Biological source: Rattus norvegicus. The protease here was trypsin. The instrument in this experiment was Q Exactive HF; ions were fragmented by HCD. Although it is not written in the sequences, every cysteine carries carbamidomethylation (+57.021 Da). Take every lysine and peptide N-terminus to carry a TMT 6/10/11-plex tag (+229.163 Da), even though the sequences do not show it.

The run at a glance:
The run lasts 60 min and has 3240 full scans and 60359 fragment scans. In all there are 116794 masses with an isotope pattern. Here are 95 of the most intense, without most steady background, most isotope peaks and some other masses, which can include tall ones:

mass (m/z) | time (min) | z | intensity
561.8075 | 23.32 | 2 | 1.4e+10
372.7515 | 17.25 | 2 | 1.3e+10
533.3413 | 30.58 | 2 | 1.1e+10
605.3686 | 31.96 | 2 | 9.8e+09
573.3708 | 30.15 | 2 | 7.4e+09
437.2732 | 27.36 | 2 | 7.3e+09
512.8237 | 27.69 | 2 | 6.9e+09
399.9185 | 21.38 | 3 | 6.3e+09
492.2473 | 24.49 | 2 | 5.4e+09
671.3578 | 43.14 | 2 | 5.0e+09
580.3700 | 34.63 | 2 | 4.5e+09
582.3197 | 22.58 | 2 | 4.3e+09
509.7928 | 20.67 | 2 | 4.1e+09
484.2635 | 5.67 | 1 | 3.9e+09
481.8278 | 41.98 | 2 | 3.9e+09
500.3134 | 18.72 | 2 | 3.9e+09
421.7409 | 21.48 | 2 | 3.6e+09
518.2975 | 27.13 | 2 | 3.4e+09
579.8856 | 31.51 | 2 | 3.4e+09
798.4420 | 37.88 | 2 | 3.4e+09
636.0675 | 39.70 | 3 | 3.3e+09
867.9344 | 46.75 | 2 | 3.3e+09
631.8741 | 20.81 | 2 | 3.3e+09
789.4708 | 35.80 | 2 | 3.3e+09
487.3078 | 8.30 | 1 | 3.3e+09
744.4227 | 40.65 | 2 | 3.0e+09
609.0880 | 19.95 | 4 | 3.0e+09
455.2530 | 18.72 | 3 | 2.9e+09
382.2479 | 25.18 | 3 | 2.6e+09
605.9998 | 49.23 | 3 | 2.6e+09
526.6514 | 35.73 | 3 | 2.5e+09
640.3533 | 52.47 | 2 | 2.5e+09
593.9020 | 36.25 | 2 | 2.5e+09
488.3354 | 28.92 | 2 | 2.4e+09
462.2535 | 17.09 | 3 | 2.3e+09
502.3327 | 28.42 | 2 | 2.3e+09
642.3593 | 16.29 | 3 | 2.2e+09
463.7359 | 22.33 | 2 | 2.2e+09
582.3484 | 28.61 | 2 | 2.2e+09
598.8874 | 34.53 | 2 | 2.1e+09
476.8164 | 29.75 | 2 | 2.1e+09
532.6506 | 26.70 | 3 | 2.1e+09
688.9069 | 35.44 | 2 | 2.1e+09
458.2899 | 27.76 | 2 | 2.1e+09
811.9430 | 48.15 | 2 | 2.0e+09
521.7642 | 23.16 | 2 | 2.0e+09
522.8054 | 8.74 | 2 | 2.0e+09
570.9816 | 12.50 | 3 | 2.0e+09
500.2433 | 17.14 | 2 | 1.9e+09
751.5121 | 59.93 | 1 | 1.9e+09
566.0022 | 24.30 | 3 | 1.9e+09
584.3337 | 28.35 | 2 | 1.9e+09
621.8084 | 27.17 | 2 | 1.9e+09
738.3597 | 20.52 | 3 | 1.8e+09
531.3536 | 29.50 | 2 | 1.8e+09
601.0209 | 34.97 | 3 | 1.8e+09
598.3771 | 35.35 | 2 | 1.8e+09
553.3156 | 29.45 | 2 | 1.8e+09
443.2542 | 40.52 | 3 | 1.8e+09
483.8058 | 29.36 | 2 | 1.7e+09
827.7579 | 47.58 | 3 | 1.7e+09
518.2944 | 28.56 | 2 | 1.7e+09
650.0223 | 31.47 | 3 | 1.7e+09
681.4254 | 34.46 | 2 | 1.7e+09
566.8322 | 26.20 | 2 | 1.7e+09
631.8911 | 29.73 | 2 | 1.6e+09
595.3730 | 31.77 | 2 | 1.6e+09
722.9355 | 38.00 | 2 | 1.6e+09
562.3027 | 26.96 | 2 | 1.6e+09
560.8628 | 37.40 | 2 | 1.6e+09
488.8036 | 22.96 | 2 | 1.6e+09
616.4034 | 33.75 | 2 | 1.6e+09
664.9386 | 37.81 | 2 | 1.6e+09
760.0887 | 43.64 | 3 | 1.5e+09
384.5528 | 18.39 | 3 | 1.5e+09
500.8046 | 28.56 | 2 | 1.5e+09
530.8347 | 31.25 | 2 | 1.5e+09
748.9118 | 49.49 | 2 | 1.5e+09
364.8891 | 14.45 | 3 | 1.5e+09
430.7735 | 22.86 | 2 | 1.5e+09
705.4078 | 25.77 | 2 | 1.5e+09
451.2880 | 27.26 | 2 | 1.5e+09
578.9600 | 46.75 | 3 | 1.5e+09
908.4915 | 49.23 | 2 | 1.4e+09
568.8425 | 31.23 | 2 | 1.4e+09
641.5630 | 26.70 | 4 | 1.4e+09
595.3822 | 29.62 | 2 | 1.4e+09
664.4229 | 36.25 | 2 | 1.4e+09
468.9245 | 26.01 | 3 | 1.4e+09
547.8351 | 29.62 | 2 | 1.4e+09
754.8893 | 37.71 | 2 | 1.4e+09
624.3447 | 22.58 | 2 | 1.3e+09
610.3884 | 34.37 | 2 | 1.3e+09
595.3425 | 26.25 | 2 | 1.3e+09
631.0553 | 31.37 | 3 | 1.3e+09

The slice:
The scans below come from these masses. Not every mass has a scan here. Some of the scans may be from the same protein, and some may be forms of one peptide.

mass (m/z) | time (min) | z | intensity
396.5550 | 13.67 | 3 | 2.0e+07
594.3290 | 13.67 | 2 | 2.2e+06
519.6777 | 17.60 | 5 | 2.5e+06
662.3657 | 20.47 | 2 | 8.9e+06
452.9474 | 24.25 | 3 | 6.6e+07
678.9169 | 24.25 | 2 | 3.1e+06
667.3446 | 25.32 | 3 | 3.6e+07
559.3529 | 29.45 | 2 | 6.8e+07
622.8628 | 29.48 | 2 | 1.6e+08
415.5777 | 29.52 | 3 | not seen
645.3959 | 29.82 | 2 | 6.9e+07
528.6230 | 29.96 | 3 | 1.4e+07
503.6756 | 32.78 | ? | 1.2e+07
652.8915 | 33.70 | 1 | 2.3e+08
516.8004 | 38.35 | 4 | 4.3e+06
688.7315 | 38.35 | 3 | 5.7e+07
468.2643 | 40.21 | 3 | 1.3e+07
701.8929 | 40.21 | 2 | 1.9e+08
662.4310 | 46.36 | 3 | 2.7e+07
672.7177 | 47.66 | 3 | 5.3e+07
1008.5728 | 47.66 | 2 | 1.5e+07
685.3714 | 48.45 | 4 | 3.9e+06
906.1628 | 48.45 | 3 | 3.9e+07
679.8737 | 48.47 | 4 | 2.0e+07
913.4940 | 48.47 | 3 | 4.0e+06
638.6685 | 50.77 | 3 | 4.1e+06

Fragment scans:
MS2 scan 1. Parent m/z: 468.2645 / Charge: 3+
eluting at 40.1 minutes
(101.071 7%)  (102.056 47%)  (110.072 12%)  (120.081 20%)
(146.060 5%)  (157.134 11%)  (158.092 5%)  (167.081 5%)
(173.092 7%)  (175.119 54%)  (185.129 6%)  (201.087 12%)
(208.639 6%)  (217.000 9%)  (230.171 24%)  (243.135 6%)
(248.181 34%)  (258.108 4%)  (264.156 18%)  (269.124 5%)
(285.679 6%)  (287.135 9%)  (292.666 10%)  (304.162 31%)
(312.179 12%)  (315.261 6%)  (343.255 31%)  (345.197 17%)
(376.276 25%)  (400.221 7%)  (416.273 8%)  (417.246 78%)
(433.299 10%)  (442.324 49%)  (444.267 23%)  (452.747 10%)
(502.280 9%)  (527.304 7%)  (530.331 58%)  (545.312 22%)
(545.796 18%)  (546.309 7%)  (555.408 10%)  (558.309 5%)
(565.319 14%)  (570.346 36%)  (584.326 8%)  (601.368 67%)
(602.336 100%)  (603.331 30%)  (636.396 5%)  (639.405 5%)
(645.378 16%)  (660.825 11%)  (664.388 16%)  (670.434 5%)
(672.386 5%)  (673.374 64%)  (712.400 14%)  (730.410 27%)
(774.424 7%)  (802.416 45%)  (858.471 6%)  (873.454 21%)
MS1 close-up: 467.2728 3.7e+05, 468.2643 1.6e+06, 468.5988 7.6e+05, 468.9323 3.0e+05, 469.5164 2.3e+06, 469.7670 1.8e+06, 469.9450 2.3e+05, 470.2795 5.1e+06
Ions assigned:
Imm-E 102.056
internal-AL-28 157.134
y1-17 158.092
internal-AE-28 173.092
y1 175.119
internal-AL 185.129
internal-AE 201.087
intact tag 230.171
internal-LE 243.135
internal-GAE 258.108
y2-17 287.135
y2 304.162
b1 345.197
y3-17 400.221
a2 416.273
y3 417.246
b2 444.267
b3-18 527.304
y4 530.331
b3 545.312
b4-18 584.326
y5 601.368
b4 602.336
a5 645.378
b5 673.374
y6-18 712.400
y6 730.410
a6 774.424
b6 802.416
y8 858.471
b7 873.454
Call: DVTGAEALLER
Confidence in the match: 99%

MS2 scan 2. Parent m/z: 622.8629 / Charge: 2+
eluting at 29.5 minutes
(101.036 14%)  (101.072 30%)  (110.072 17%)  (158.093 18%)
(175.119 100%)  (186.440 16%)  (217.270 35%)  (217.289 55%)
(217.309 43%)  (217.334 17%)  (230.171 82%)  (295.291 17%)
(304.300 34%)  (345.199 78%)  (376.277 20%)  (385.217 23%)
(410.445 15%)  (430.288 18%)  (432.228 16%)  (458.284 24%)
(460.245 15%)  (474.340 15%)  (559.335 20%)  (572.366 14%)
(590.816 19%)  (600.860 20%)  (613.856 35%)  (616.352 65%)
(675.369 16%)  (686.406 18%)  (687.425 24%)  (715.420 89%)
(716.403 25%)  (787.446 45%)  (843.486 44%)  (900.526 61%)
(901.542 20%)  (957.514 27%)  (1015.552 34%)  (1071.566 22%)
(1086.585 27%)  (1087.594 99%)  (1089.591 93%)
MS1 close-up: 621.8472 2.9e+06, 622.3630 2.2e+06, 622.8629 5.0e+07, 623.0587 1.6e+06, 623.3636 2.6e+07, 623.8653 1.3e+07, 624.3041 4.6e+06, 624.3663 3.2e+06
Ions assigned:
Imm-Q 101.072
y1-17 158.093
y1 175.119
intact tag 230.171
b1 345.199
y3-17 385.217
a2 430.288
b2 458.284
b3 559.335
prec-18^2+ 613.856
b4 616.352
y6 686.406
a5 687.425
b5 715.420
y7 787.446
b6 843.486
y8 900.526
b7 957.514
Call: DLTGVQNLR
Confidence in the match: 99%

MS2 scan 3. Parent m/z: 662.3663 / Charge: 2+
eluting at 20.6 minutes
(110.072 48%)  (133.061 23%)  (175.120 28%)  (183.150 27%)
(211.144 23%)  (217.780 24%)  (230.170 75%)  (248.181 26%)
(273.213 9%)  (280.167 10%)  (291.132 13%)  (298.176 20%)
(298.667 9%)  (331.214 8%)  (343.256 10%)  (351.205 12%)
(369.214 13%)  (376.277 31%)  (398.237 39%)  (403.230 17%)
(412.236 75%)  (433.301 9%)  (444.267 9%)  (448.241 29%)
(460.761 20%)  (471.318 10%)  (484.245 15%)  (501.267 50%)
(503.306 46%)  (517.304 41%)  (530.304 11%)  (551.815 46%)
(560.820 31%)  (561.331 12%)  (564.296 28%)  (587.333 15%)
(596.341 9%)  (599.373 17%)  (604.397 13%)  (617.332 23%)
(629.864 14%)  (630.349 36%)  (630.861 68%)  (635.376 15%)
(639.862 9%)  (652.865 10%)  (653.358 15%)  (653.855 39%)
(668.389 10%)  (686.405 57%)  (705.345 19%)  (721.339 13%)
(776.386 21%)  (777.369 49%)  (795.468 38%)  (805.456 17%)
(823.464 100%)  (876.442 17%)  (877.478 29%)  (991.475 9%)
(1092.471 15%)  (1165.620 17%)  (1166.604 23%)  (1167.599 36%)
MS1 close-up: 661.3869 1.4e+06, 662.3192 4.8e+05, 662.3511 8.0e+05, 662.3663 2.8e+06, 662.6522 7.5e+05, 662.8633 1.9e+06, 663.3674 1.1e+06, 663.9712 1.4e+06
Ions assigned:
Imm-H 110.072
y1 133.061
internal-PL-28 183.150
internal-PL 211.144
intact tag 230.170
internal-PLS-18 280.167
y3 291.132
internal-PLS 298.176
b1 343.256
internal-PLSA 369.214
b5-18^2+ 403.230
b5^2+ 412.236
b6^2+ 460.761
b2 471.318
y5-17 484.245
y5 501.267
b7^2+ 517.304
b8-18^2+ 551.815
b8^2+ 560.820
b9-18^2+ 587.333
b9^2+ 596.341
b3 599.373
prec-18^2+ 653.358
prec-17^2+ 653.855
b4-18 668.389
b4 686.405
a5 795.468
b5-18 805.456
b5 823.464
Call: LQQSHPLSAN
Confidence in the match: 99%

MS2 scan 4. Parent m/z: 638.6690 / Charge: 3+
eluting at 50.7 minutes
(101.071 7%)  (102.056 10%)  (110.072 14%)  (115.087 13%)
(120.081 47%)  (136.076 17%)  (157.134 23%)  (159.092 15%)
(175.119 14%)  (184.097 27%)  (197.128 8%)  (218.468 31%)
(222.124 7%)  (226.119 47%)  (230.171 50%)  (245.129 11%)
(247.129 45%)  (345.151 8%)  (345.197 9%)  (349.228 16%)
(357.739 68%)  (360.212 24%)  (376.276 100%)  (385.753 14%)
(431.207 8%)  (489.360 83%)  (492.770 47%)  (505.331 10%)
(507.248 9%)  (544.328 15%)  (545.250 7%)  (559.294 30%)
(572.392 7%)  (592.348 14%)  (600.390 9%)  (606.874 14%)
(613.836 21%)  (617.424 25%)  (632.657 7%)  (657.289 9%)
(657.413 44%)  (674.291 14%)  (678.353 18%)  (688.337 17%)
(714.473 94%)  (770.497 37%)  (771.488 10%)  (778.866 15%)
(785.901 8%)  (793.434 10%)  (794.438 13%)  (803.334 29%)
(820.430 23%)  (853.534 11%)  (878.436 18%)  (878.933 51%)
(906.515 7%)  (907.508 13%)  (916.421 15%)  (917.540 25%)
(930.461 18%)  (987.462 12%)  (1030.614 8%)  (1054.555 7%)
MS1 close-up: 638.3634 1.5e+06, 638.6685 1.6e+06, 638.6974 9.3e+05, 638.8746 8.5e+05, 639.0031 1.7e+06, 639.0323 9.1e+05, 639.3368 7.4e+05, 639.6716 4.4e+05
Ions assigned: no assignments
Call: no reliable match

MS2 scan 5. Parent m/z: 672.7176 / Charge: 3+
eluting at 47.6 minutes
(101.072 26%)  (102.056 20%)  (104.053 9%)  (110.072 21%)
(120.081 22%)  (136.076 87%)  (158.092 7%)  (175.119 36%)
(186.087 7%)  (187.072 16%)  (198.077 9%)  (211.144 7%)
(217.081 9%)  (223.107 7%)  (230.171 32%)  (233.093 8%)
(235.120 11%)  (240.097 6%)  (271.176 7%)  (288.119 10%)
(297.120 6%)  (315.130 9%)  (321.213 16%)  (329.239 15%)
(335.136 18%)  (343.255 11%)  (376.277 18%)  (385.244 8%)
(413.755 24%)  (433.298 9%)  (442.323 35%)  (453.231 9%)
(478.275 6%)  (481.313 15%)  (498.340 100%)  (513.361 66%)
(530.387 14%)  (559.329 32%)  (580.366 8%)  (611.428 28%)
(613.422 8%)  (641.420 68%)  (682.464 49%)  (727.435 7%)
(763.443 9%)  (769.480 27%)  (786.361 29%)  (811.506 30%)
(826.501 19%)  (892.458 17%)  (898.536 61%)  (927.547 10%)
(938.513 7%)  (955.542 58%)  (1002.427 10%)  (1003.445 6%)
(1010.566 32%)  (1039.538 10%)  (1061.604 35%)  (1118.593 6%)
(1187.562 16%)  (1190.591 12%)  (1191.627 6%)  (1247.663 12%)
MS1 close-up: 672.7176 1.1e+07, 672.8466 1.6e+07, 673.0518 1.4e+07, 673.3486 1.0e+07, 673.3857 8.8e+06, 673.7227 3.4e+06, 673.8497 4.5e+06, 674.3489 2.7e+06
Ions assigned:
Imm-Q 101.072
Imm-E 102.056
Imm-Y 136.076
y1-17 158.092
y1 175.119
internal-QG 186.087
internal-GE 187.072
internal-IP 211.144
internal-SE 217.081
intact tag 230.171
y2-17 271.176
internal-SEA 288.119
internal-QGE-18 297.120
internal-QGE 315.130
b1 329.239
b2 442.323
y4-17 481.313
y4 498.340
b3 513.361
y5 611.428
a4 613.422
b4 641.420
y6 682.464
b5 769.480
y7 811.506
b6 826.501
y8 898.536
a7 927.547
b7-17 938.513
b7 955.542
y9 1061.604
y11 1247.663
Call: VLAQQGEYSEAIPILR
Confidence in the match: 99%
Probably mixed in: ITDFGEFMR, charge 2, m/z 672.85; its peaks: y3 453.231, b3 559.329, y6 786.361, b6 892.458, b7 1039.538

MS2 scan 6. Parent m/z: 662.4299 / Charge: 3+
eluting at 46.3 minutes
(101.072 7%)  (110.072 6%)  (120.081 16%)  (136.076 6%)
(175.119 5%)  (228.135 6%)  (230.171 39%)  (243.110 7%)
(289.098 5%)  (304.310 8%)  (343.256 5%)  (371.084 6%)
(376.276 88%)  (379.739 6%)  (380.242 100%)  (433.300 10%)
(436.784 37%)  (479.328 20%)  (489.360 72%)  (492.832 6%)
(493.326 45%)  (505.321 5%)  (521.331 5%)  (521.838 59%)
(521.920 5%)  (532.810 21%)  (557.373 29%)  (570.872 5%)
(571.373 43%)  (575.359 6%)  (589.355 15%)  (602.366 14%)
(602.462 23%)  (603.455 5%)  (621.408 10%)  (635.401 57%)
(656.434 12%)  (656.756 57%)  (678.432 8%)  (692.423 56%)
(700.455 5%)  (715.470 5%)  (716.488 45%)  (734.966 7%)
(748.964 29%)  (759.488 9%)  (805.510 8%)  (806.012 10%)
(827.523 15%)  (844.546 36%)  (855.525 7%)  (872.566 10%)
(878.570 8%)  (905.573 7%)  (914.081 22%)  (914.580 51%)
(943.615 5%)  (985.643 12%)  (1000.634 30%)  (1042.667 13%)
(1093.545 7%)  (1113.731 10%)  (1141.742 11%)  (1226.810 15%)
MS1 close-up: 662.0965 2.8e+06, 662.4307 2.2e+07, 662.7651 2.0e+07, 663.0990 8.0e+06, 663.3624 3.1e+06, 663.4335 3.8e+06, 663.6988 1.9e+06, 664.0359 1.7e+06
Ions assigned:
Imm-Q 101.072
internal-VQ 228.135
intact tag 230.171
internal-QN 243.110
y1 376.276
b3^2+ 380.242
b4^2+ 436.784
y2 489.360
b5^2+ 493.326
b6^2+ 521.838
b7^2+ 571.373
b8^2+ 635.401
prec-17^3+ 656.756
b9^2+ 692.423
y4 716.488
b10^2+ 748.964
b11^2+ 805.510
b11^2+ isotope 806.012
y5-17 827.523
y5 844.546
b4 872.566
y6 943.615
b5 985.643
y7 1000.634
b6 1042.667
y8 1113.731
b7 1141.742
y9 1226.810
Call: GKDLIGVQNLLK
Confidence in the match: 99%

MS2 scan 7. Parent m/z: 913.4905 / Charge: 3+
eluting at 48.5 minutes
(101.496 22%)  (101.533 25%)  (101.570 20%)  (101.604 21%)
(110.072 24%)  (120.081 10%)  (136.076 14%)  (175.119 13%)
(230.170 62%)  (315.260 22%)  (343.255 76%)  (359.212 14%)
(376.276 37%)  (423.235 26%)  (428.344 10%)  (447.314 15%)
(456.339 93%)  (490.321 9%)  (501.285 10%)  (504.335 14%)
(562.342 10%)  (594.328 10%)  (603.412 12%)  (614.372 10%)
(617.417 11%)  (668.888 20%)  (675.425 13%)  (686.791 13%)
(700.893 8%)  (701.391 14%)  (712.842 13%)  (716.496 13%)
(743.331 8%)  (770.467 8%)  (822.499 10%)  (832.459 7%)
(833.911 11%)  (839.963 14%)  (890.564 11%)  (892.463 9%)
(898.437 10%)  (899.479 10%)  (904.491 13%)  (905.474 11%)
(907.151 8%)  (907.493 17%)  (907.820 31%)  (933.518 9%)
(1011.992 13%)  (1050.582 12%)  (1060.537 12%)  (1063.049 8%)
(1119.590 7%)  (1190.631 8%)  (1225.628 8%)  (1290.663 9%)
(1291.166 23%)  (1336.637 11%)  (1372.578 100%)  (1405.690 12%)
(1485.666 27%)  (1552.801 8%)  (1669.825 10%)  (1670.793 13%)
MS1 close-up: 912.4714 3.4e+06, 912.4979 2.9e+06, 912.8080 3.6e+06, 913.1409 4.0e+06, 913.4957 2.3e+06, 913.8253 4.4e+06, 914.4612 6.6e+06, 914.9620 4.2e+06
Ions assigned:
intact tag 230.170
b1 359.212
y1 376.276
b3 501.285
y2 504.335
b4 614.372
y3 617.417
y9^2+ 668.888
y4 716.496
y13^2+ 839.963
y14^2+ 904.491
prec-18^3+ 907.493
prec-17^3+ 907.820
b8 1060.537
y17^2+ 1063.049
y18^2+ 1119.590
y20^2+ 1190.631
Call: EAALTSEEVGADLEQVEVLQK with a sodium ion in place of a proton (+21.982 Da) (unlocalised)
Confidence in the match: 90%

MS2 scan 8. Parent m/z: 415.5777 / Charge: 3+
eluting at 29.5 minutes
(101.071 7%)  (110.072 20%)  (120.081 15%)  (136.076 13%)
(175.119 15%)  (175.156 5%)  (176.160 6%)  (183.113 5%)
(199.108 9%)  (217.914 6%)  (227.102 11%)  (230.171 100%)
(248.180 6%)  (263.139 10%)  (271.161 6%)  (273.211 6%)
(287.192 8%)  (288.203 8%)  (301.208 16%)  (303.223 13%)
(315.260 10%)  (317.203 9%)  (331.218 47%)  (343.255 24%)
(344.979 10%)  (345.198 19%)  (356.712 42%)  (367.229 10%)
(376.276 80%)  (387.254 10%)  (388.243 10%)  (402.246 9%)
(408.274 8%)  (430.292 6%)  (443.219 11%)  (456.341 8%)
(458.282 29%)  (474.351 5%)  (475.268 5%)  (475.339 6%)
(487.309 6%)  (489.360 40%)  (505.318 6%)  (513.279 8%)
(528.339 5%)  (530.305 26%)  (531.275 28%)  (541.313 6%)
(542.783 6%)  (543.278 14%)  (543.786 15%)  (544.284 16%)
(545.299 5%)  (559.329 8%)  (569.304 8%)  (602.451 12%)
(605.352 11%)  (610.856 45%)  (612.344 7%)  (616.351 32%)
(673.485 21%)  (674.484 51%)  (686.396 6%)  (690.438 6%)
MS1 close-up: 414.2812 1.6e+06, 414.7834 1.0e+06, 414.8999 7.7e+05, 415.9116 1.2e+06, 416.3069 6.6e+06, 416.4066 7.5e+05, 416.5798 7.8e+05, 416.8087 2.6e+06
The same neutral mass as scan 2, at another charge and at about the same time. Shared peaks include scan 2's b1, b2, b3, b4, y1 and y6.
Ions assigned:
Imm-Q 101.071
y1 175.119
intact tag 230.171
y2 288.203
a1 317.203
b1 345.198
y3 402.246
b2 458.282
y4-17 513.279
y4 530.305
b3-18 541.313
b3 559.329
y5-17 612.344
b4 616.351
y6 686.396
Call: DLTGVQNLR
Confidence in the match: 99%

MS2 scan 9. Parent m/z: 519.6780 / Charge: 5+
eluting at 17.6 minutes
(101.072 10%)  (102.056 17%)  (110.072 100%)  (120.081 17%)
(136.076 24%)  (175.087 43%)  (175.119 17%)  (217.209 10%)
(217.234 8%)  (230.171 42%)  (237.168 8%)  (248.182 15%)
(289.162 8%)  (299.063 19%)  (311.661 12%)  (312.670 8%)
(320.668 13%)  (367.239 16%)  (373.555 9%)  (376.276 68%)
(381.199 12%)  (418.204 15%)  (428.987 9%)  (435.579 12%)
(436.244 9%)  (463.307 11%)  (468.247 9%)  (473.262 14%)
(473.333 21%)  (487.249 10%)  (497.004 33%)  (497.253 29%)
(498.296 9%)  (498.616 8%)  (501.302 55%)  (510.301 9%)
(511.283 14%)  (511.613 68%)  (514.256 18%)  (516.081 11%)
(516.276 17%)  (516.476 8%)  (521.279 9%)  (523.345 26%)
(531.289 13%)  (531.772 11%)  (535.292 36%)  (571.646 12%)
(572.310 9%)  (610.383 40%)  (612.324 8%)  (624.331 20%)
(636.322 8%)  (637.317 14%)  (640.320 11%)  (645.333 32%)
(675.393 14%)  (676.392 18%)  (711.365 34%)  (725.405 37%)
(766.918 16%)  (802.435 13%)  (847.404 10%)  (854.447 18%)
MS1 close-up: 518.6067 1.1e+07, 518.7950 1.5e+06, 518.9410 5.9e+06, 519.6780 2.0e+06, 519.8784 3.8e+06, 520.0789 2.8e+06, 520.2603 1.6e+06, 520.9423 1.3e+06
Ions assigned:
Imm-Q 101.072
Imm-E 102.056
Imm-H 110.072
Imm-F 120.081
intact tag 230.171
b3^2+ 312.670
b5^3+ 373.555
y1 376.276
b4^2+ 381.199
b7^3+ 435.579
y6-18^2+ 487.249
b9^3+ 511.613
prec-18^5+ 516.081
prec-17^5+ 516.276
prec-17^5+ isotope 516.476
y2 523.345
y7^2+ 531.772
b10^3+ 535.292
y3 610.383
b3 624.331
y9-17^2+ 637.317
y4 725.405
b9^2+ 766.918
b10^2+ 802.435
y5 854.447
Call: HQEHKGEIDAHEDSFK
Confidence in the match: 99%

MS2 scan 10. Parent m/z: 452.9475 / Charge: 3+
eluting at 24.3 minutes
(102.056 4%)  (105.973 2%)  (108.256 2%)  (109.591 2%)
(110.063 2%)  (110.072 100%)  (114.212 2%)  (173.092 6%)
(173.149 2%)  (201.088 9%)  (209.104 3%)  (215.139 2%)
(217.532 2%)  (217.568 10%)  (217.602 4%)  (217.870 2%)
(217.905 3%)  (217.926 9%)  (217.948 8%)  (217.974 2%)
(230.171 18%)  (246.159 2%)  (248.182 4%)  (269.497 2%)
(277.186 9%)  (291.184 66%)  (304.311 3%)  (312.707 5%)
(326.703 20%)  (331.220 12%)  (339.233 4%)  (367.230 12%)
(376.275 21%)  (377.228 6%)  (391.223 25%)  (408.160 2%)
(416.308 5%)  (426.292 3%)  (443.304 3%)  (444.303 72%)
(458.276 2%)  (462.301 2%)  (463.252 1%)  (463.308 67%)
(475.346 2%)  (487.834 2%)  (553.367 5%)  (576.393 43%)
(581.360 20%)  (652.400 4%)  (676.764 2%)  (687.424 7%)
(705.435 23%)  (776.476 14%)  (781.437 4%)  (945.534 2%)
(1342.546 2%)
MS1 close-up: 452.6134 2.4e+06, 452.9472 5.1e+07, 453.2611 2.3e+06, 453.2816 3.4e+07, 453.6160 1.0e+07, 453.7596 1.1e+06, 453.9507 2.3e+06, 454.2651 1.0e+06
Ions assigned:
Imm-E 102.056
Imm-H 110.072
internal-AE-28 173.092
internal-AE 201.088
internal-HA 209.104
intact tag 230.171
b3^2+ 291.184
b4^2+ 326.703
b1 331.220
y1 376.275
b5^2+ 391.223
a2 416.308
b2-18 426.292
b2 444.303
y2 463.308
a3 553.367
y3 576.393
b3 581.360
b4 652.400
y4-18 687.424
y4 705.435
y5 776.476
b5 781.437
Call: TIHAELSK
Confidence in the match: 99%

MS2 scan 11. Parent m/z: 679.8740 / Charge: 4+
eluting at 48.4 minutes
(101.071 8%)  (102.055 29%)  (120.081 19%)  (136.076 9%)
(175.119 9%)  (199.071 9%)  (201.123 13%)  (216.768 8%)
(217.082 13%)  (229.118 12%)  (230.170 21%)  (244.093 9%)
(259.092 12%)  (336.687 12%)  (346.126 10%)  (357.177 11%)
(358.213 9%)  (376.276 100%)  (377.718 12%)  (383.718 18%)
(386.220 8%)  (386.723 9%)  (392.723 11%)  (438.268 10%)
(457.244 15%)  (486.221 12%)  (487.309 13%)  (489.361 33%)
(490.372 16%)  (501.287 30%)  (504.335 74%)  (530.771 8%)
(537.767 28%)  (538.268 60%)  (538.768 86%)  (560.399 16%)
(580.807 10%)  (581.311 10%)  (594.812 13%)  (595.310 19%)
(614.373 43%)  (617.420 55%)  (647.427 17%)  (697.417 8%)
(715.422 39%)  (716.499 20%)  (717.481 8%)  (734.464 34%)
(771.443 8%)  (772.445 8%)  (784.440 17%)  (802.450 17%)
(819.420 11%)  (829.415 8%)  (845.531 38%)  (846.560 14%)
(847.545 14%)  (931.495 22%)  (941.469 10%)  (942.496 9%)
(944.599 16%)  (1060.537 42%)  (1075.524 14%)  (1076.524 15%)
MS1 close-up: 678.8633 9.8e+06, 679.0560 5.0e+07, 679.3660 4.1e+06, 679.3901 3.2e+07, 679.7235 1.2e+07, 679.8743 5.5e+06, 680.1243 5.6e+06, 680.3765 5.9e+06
Compared with scan 7, this peptide measures about 21.98 Da lighter. Shared peaks include scan 7's b3, b4, b8, y1, y2 and y3.
Ions assigned:
Imm-Q 101.071
Imm-E 102.055
internal-SE-18 199.071
internal-EV-28 201.123
internal-SE 217.082
internal-EV 229.118
intact tag 230.170
internal-GAD 244.093
internal-EE 259.092
internal-SEE 346.126
internal-EQV 357.177
y1 376.276
internal-DLEQ 486.221
y2-17 487.309
b3 501.287
y2 504.335
b4 614.373
y3 617.420
b5 715.422
b6-18 784.440
b6 802.450
y5 845.531
b7 931.495
y6 944.599
b8 1060.537
Call: EAALTSEEVGADLEQVEVLQK
Confidence in the match: 99%

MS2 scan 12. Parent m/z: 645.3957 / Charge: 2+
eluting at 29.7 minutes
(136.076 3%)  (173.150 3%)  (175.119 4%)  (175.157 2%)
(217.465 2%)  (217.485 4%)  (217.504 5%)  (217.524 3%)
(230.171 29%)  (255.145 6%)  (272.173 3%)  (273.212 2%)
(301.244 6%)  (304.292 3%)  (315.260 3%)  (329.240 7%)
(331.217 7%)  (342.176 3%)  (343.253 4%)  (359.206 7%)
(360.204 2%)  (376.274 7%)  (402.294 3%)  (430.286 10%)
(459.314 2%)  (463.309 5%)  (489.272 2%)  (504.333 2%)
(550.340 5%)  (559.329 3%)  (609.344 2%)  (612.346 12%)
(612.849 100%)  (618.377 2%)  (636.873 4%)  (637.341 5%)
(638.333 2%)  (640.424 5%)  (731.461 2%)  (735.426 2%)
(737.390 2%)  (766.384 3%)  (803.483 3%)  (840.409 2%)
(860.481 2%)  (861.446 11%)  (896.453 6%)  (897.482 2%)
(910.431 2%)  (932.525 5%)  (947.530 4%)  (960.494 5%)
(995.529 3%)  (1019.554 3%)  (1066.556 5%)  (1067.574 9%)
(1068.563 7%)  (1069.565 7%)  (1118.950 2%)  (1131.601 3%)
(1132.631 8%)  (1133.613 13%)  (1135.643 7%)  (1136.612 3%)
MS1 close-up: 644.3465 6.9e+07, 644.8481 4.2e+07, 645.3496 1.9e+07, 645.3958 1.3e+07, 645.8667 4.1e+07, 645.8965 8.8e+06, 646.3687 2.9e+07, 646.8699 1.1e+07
Ions assigned:
intact tag 230.171
a1 315.260
b1 343.253
y1 376.274
a2 402.294
b2 430.286
y2 504.333
b3 559.329
y3 618.377
prec-17^2+ 636.873
y4 731.461
b6-17 897.482
y6 947.530
Call: LSELNQK
Confidence in the match: 80%

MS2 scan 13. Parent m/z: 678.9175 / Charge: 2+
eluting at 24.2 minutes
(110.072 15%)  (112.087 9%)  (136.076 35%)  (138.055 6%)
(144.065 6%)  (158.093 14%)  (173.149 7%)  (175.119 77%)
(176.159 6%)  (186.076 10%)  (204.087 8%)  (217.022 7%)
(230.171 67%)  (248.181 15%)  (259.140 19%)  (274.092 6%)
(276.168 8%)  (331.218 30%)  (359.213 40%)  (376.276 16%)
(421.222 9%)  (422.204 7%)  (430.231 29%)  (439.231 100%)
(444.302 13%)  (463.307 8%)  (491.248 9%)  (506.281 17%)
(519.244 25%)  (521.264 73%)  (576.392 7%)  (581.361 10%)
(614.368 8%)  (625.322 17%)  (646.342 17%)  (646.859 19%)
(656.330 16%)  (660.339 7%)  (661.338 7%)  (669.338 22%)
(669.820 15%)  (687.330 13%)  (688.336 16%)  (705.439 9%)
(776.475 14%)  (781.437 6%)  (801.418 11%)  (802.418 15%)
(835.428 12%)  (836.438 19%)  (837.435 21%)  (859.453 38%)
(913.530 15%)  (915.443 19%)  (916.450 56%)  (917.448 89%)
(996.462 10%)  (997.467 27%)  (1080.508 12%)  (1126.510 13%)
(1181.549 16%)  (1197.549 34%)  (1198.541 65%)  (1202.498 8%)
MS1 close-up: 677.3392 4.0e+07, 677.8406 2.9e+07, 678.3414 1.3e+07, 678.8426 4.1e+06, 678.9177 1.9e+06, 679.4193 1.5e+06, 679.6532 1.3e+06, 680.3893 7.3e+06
The same neutral mass as scan 10, in a different charge state and at about the same time. Shared peaks include scan 10's b2, b3, b5, y1, y2, y3, y4 and y5.
Ions assigned:
Imm-H 110.072
intact tag 230.171
b1 331.218
y1 376.276
b2 444.302
y2 463.307
y3 576.392
b3 581.361
y4 705.439
y5 776.475
b5 781.437
y6 913.530
Call: TIHAELSK
Confidence in the match: 90%
Probably mixed in: ECPAIDYTR, charge 2, m/z 677.34; its peaks: y1 175.119, y2 276.168, y3 439.231, b2 519.244, b4 687.330, y7 835.428, b6 915.443

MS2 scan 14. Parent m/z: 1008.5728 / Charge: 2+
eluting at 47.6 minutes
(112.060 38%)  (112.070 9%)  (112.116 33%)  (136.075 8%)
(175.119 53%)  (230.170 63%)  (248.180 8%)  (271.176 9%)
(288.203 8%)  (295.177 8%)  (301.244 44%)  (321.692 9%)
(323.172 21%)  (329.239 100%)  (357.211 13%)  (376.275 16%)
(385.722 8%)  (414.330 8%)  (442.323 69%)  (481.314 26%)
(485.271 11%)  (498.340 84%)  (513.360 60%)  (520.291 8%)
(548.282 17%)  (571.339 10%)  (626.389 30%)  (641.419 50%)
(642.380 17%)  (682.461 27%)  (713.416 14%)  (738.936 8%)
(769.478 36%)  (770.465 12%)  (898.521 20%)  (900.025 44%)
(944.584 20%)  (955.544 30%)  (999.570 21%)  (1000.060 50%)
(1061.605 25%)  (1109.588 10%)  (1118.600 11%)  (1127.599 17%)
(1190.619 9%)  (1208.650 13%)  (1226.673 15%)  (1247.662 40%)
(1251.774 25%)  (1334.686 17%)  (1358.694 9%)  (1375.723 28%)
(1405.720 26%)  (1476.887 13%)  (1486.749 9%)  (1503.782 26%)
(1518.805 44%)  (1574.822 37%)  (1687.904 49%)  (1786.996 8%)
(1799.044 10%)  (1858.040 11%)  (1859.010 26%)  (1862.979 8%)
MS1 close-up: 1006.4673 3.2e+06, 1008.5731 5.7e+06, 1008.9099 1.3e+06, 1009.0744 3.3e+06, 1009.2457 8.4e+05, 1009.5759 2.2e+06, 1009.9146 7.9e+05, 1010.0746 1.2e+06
The same neutral mass as scan 5, at another charge and at about the same time. The peaks in common include scan 5's b4, b5, b7, y1, y4, y6, y9 and y11.
Ions assigned:
Imm-Y 136.075
y1 175.119
intact tag 230.170
y2-17 271.176
y2 288.203
a1 301.244
b1 329.239
a2 414.330
b2 442.323
y4-17 481.314
y4 498.340
b3 513.360
b4 641.419
y6 682.461
b5 769.478
b7 955.544
prec-18^2+ 999.570
prec-17^2+ 1000.060
y9 1061.605
b8 1118.600
y11 1247.662
b10 1334.686
y12-17 1358.694
y12 1375.723
b11 1405.720
y13-17 1486.749
y13 1503.782
b12 1518.805
y14 1574.822
y15 1687.904
Call: VLAQQGEYSEAIPILR
Confidence in the match: 99%

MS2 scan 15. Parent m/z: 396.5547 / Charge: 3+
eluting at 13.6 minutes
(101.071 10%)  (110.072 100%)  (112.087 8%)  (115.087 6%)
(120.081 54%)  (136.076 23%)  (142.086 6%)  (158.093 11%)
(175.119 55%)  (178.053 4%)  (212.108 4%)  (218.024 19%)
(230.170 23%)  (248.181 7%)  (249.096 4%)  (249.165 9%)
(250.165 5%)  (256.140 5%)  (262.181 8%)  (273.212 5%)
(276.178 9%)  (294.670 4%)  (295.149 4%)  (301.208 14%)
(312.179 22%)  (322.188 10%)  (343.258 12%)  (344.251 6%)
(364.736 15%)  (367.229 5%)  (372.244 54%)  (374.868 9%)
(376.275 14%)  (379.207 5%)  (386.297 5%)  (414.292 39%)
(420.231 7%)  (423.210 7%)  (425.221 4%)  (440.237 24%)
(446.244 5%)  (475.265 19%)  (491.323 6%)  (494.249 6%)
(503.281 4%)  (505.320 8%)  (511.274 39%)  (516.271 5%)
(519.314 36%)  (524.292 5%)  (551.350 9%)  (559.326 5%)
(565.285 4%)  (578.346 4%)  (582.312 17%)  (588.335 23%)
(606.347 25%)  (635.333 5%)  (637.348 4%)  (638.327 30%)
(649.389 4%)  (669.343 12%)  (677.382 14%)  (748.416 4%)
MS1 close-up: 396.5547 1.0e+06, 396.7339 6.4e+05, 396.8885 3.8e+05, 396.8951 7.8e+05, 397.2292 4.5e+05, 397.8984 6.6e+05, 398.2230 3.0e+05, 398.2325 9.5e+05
Ions assigned:
Imm-Q 101.071
Imm-H 110.072
Imm-R-17 112.087
Imm-F 120.081
y1-17 158.093
y1 175.119
y3-17^2+ 212.108
intact tag 230.170
y4^2+ 256.140
a1 273.212
y2-17 295.149
b1 301.208
y2 312.179
a2 344.251
b2 372.244
y3-17 423.210
y3 440.237
a3 491.323
y4-17 494.249
y4 511.274
b3 519.314
y5-17 565.285
y5 582.312
b4-18 588.335
b4 606.347
a5 649.389
y6 669.343
b5 677.382
b6 748.416
Call: AAFSAAQHR
Confidence in the match: 99%

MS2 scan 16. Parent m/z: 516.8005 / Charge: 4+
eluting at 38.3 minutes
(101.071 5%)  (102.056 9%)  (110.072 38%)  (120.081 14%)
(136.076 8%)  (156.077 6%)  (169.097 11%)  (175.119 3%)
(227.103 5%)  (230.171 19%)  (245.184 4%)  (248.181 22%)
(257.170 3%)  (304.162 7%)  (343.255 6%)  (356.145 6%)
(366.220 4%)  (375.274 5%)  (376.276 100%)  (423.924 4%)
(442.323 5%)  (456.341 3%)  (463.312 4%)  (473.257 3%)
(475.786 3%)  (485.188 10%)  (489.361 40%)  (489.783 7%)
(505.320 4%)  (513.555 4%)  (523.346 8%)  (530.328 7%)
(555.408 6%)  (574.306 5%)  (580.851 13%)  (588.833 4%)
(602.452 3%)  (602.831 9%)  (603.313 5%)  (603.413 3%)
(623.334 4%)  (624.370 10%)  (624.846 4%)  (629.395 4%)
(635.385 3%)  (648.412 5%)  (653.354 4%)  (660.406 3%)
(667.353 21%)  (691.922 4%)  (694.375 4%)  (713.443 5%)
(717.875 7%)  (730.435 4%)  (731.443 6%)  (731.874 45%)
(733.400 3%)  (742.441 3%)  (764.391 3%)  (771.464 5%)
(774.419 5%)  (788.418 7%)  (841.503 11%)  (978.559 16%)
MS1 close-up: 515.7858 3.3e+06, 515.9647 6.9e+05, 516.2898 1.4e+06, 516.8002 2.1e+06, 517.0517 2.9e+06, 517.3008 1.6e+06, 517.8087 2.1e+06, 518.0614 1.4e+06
Ions assigned:
Imm-Q 101.071
Imm-E 102.056
Imm-H 110.072
internal-PE 227.103
intact tag 230.171
y2^2+ 245.184
b1 343.255
internal-PEE 356.145
y1 376.276
b2 456.341
internal-PEEE 485.188
y2 489.361
b6^2+ 489.783
y3 602.452
b8^2+ 602.831
b9^2+ 667.353
b4 713.443
b10^2+ 731.874
b11^2+ 788.418
b5 841.503
b6 978.559
Call: LIQEQHPEEELIK
Confidence in the match: 99%

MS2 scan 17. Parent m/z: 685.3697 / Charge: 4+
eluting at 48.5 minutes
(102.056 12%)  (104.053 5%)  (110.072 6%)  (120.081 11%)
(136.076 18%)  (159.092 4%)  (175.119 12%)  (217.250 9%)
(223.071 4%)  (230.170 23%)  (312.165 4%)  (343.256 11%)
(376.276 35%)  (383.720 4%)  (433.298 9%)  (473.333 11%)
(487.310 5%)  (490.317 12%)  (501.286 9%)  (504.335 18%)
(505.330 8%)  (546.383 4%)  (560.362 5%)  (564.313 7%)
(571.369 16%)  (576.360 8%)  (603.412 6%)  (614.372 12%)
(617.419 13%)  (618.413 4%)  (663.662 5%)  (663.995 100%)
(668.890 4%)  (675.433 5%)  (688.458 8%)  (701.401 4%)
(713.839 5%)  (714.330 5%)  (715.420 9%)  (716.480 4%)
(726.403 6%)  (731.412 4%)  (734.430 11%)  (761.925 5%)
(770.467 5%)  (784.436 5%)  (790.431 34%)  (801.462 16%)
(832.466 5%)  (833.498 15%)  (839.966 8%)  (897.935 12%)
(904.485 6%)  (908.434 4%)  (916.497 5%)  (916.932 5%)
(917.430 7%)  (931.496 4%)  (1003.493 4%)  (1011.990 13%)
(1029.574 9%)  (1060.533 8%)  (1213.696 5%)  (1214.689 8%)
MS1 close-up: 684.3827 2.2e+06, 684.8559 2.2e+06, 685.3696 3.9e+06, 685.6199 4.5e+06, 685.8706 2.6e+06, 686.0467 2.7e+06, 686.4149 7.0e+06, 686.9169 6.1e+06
Same neutral mass as scan 7, in a different charge state and at about the same time. Recurring here: that scan's b8, y1, y2, y3, y4, y9^2+, y13^2+ and y14^2+.
Ions assigned:
Imm-E 102.056
intact tag 230.170
y1 376.276
y2-17 487.310
b3 501.286
y2 504.335
b4 614.372
y3 617.419
y9^2+ 668.890
b5 715.420
y4 716.480
y10^2+ 726.403
y11^2+ 761.925
b6-18 784.436
y12^2+ 790.431
y13^2+ 839.966
y14^2+ 904.485
b7 931.496
b8 1060.533
Call: EAALTSEEVGADLEQVEVLQK with a sodium ion in place of a proton (+21.982 Da) (unlocalised)
Confidence in the match: 90%

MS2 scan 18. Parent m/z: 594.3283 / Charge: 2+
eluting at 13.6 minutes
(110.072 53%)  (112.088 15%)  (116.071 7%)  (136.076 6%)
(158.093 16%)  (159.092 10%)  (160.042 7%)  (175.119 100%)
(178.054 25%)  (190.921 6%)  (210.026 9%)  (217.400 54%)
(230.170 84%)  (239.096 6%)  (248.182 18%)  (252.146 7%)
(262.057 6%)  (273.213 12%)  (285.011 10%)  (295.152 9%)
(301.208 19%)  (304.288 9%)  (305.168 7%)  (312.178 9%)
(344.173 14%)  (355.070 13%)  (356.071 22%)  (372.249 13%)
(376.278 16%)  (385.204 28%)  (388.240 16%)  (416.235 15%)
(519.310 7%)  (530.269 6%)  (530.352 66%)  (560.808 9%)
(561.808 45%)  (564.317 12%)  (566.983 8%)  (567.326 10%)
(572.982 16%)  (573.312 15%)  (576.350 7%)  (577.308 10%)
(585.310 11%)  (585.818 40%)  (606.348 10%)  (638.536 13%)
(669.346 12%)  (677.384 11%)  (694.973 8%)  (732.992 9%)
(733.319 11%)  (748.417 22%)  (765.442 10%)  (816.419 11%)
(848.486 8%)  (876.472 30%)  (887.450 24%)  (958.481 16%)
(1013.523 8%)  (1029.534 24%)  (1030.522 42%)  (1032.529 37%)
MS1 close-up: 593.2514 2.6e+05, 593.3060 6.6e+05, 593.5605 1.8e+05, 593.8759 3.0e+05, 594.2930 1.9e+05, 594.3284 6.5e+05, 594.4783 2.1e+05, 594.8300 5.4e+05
Same neutral mass as scan 15, in a different charge state and at about the same time. The peaks in common include that scan's b2, b3, b4, b5, b6, y1, y2 and y6.
Ions assigned:
Imm-H 110.072
Imm-R-17 112.088
y1-17 158.093
y1 175.119
intact tag 230.170
a1 273.213
y2-17 295.152
b1 301.208
y2 312.178
b2 372.249
b3 519.310
prec-17^2+ 585.818
b4 606.348
y6 669.346
b5 677.384
b6 748.417
y7 816.419
a7 848.486
b7 876.472
y8 887.450
b8 1013.523
Call: AAFSAAQHR
Confidence in the match: 99%

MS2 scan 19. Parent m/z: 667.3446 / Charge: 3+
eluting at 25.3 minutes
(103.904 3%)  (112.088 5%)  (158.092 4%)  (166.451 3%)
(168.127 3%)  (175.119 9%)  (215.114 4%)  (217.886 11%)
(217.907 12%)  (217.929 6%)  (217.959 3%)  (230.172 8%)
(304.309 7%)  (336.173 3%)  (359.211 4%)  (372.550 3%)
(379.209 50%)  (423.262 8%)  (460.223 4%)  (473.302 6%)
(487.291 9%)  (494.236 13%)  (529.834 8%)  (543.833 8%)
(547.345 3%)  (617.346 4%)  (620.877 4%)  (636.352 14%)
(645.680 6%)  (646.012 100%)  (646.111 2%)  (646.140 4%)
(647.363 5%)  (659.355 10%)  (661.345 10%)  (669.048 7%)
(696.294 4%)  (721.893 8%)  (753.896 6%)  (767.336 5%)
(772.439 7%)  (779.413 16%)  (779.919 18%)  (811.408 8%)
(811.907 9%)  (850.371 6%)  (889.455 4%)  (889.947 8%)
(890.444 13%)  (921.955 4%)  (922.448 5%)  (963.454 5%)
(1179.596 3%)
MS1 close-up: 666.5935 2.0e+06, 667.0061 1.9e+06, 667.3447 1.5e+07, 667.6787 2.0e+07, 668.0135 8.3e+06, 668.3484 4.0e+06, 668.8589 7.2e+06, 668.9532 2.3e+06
Ions assigned:
Imm-R-17 112.088
y1-17 158.092
y1 175.119
y2-17 215.114
intact tag 230.172
b1 359.211
y3 379.209
b3^2+ 423.262
internal-QLM(+15.99)A 460.223
b4^2+ 487.291
y4 494.236
b5^2+ 543.833
b6^2+ 617.346
prec-64^3+ 646.012
prec-18^3+ 661.345
y6 696.294
b9^2+ 753.896
y7 767.336
b10^2+ 811.408
b10^2+ isotope 811.907
y8-64 850.371
y9-64 963.454
Call: EKEQLM(+15.99)ASDDFGR
Confidence in the match: 99%

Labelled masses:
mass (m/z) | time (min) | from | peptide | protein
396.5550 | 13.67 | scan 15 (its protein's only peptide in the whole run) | AAFSAAQHR | Mmgt1 (or a close relative) (rests on one peptide)
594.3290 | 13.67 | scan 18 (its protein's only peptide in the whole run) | AAFSAAQHR | Mmgt1 (or a close relative) (rests on one peptide)
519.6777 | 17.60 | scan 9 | HQEHKGEIDAHEDSFK | Sptan1
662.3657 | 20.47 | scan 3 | LQQSHPLSAN | Sptan1
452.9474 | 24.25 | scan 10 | TIHAELSK | Fkbp8
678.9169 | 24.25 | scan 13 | TIHAELSK | Fkbp8
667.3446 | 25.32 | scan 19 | EKEQLM(+15.99)ASDDFGR | Sptan1
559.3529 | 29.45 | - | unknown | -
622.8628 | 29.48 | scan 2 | DLTGVQNLR | Sptan1
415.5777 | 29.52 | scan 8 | DLTGVQNLR | Sptan1
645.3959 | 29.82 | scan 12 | LSELNQK (uncertain) | Sptan1, if the peptide is right
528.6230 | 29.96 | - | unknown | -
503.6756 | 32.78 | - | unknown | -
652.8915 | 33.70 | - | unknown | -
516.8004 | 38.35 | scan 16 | LIQEQHPEEELIK | Sptan1
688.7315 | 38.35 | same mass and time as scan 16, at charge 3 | LIQEQHPEEELIK | Sptan1
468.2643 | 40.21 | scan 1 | DVTGAEALLER | Sptan1
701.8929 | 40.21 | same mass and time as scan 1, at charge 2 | DVTGAEALLER | Sptan1
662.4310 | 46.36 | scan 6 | GKDLIGVQNLLK | Sptan1
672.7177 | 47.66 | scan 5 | VLAQQGEYSEAIPILR | Fkbp8
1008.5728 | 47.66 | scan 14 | VLAQQGEYSEAIPILR | Fkbp8
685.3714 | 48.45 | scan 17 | EAALTSEEVGADLEQVEVLQK, carrying a sodium ion in place of a proton (+21.982 Da) at an undetermined site | Sptan1
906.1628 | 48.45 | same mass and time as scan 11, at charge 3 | EAALTSEEVGADLEQVEVLQK | Sptan1
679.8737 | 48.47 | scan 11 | EAALTSEEVGADLEQVEVLQK | Sptan1
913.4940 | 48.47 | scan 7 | EAALTSEEVGADLEQVEVLQK plus a sodium ion in place of a proton (+21.982 Da), site not determined | Sptan1
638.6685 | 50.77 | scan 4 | unknown | -

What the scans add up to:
- Scans 1, 2, 3, 6, 7, 8, 9, 11, 16, 17 and 19: 8 peptides of Spectrin alpha chain, non-erythrocytic 1 (Sptan1, P16086). These scans cover residues 215-227, 273-285, 321-330, 403-418, 813-824, 1111-1131, 1370-1380 and 1795-1803 of its 2472 residues. Scan 12 may belong here too.
- Scans 5, 10, 13 and 14: 2 peptides of Peptidyl-prolyl cis-trans isomerase FKBP8 (Fkbp8, Q3B7U9). These scans cover residues 306-321 and 332-339 of its 403 residues.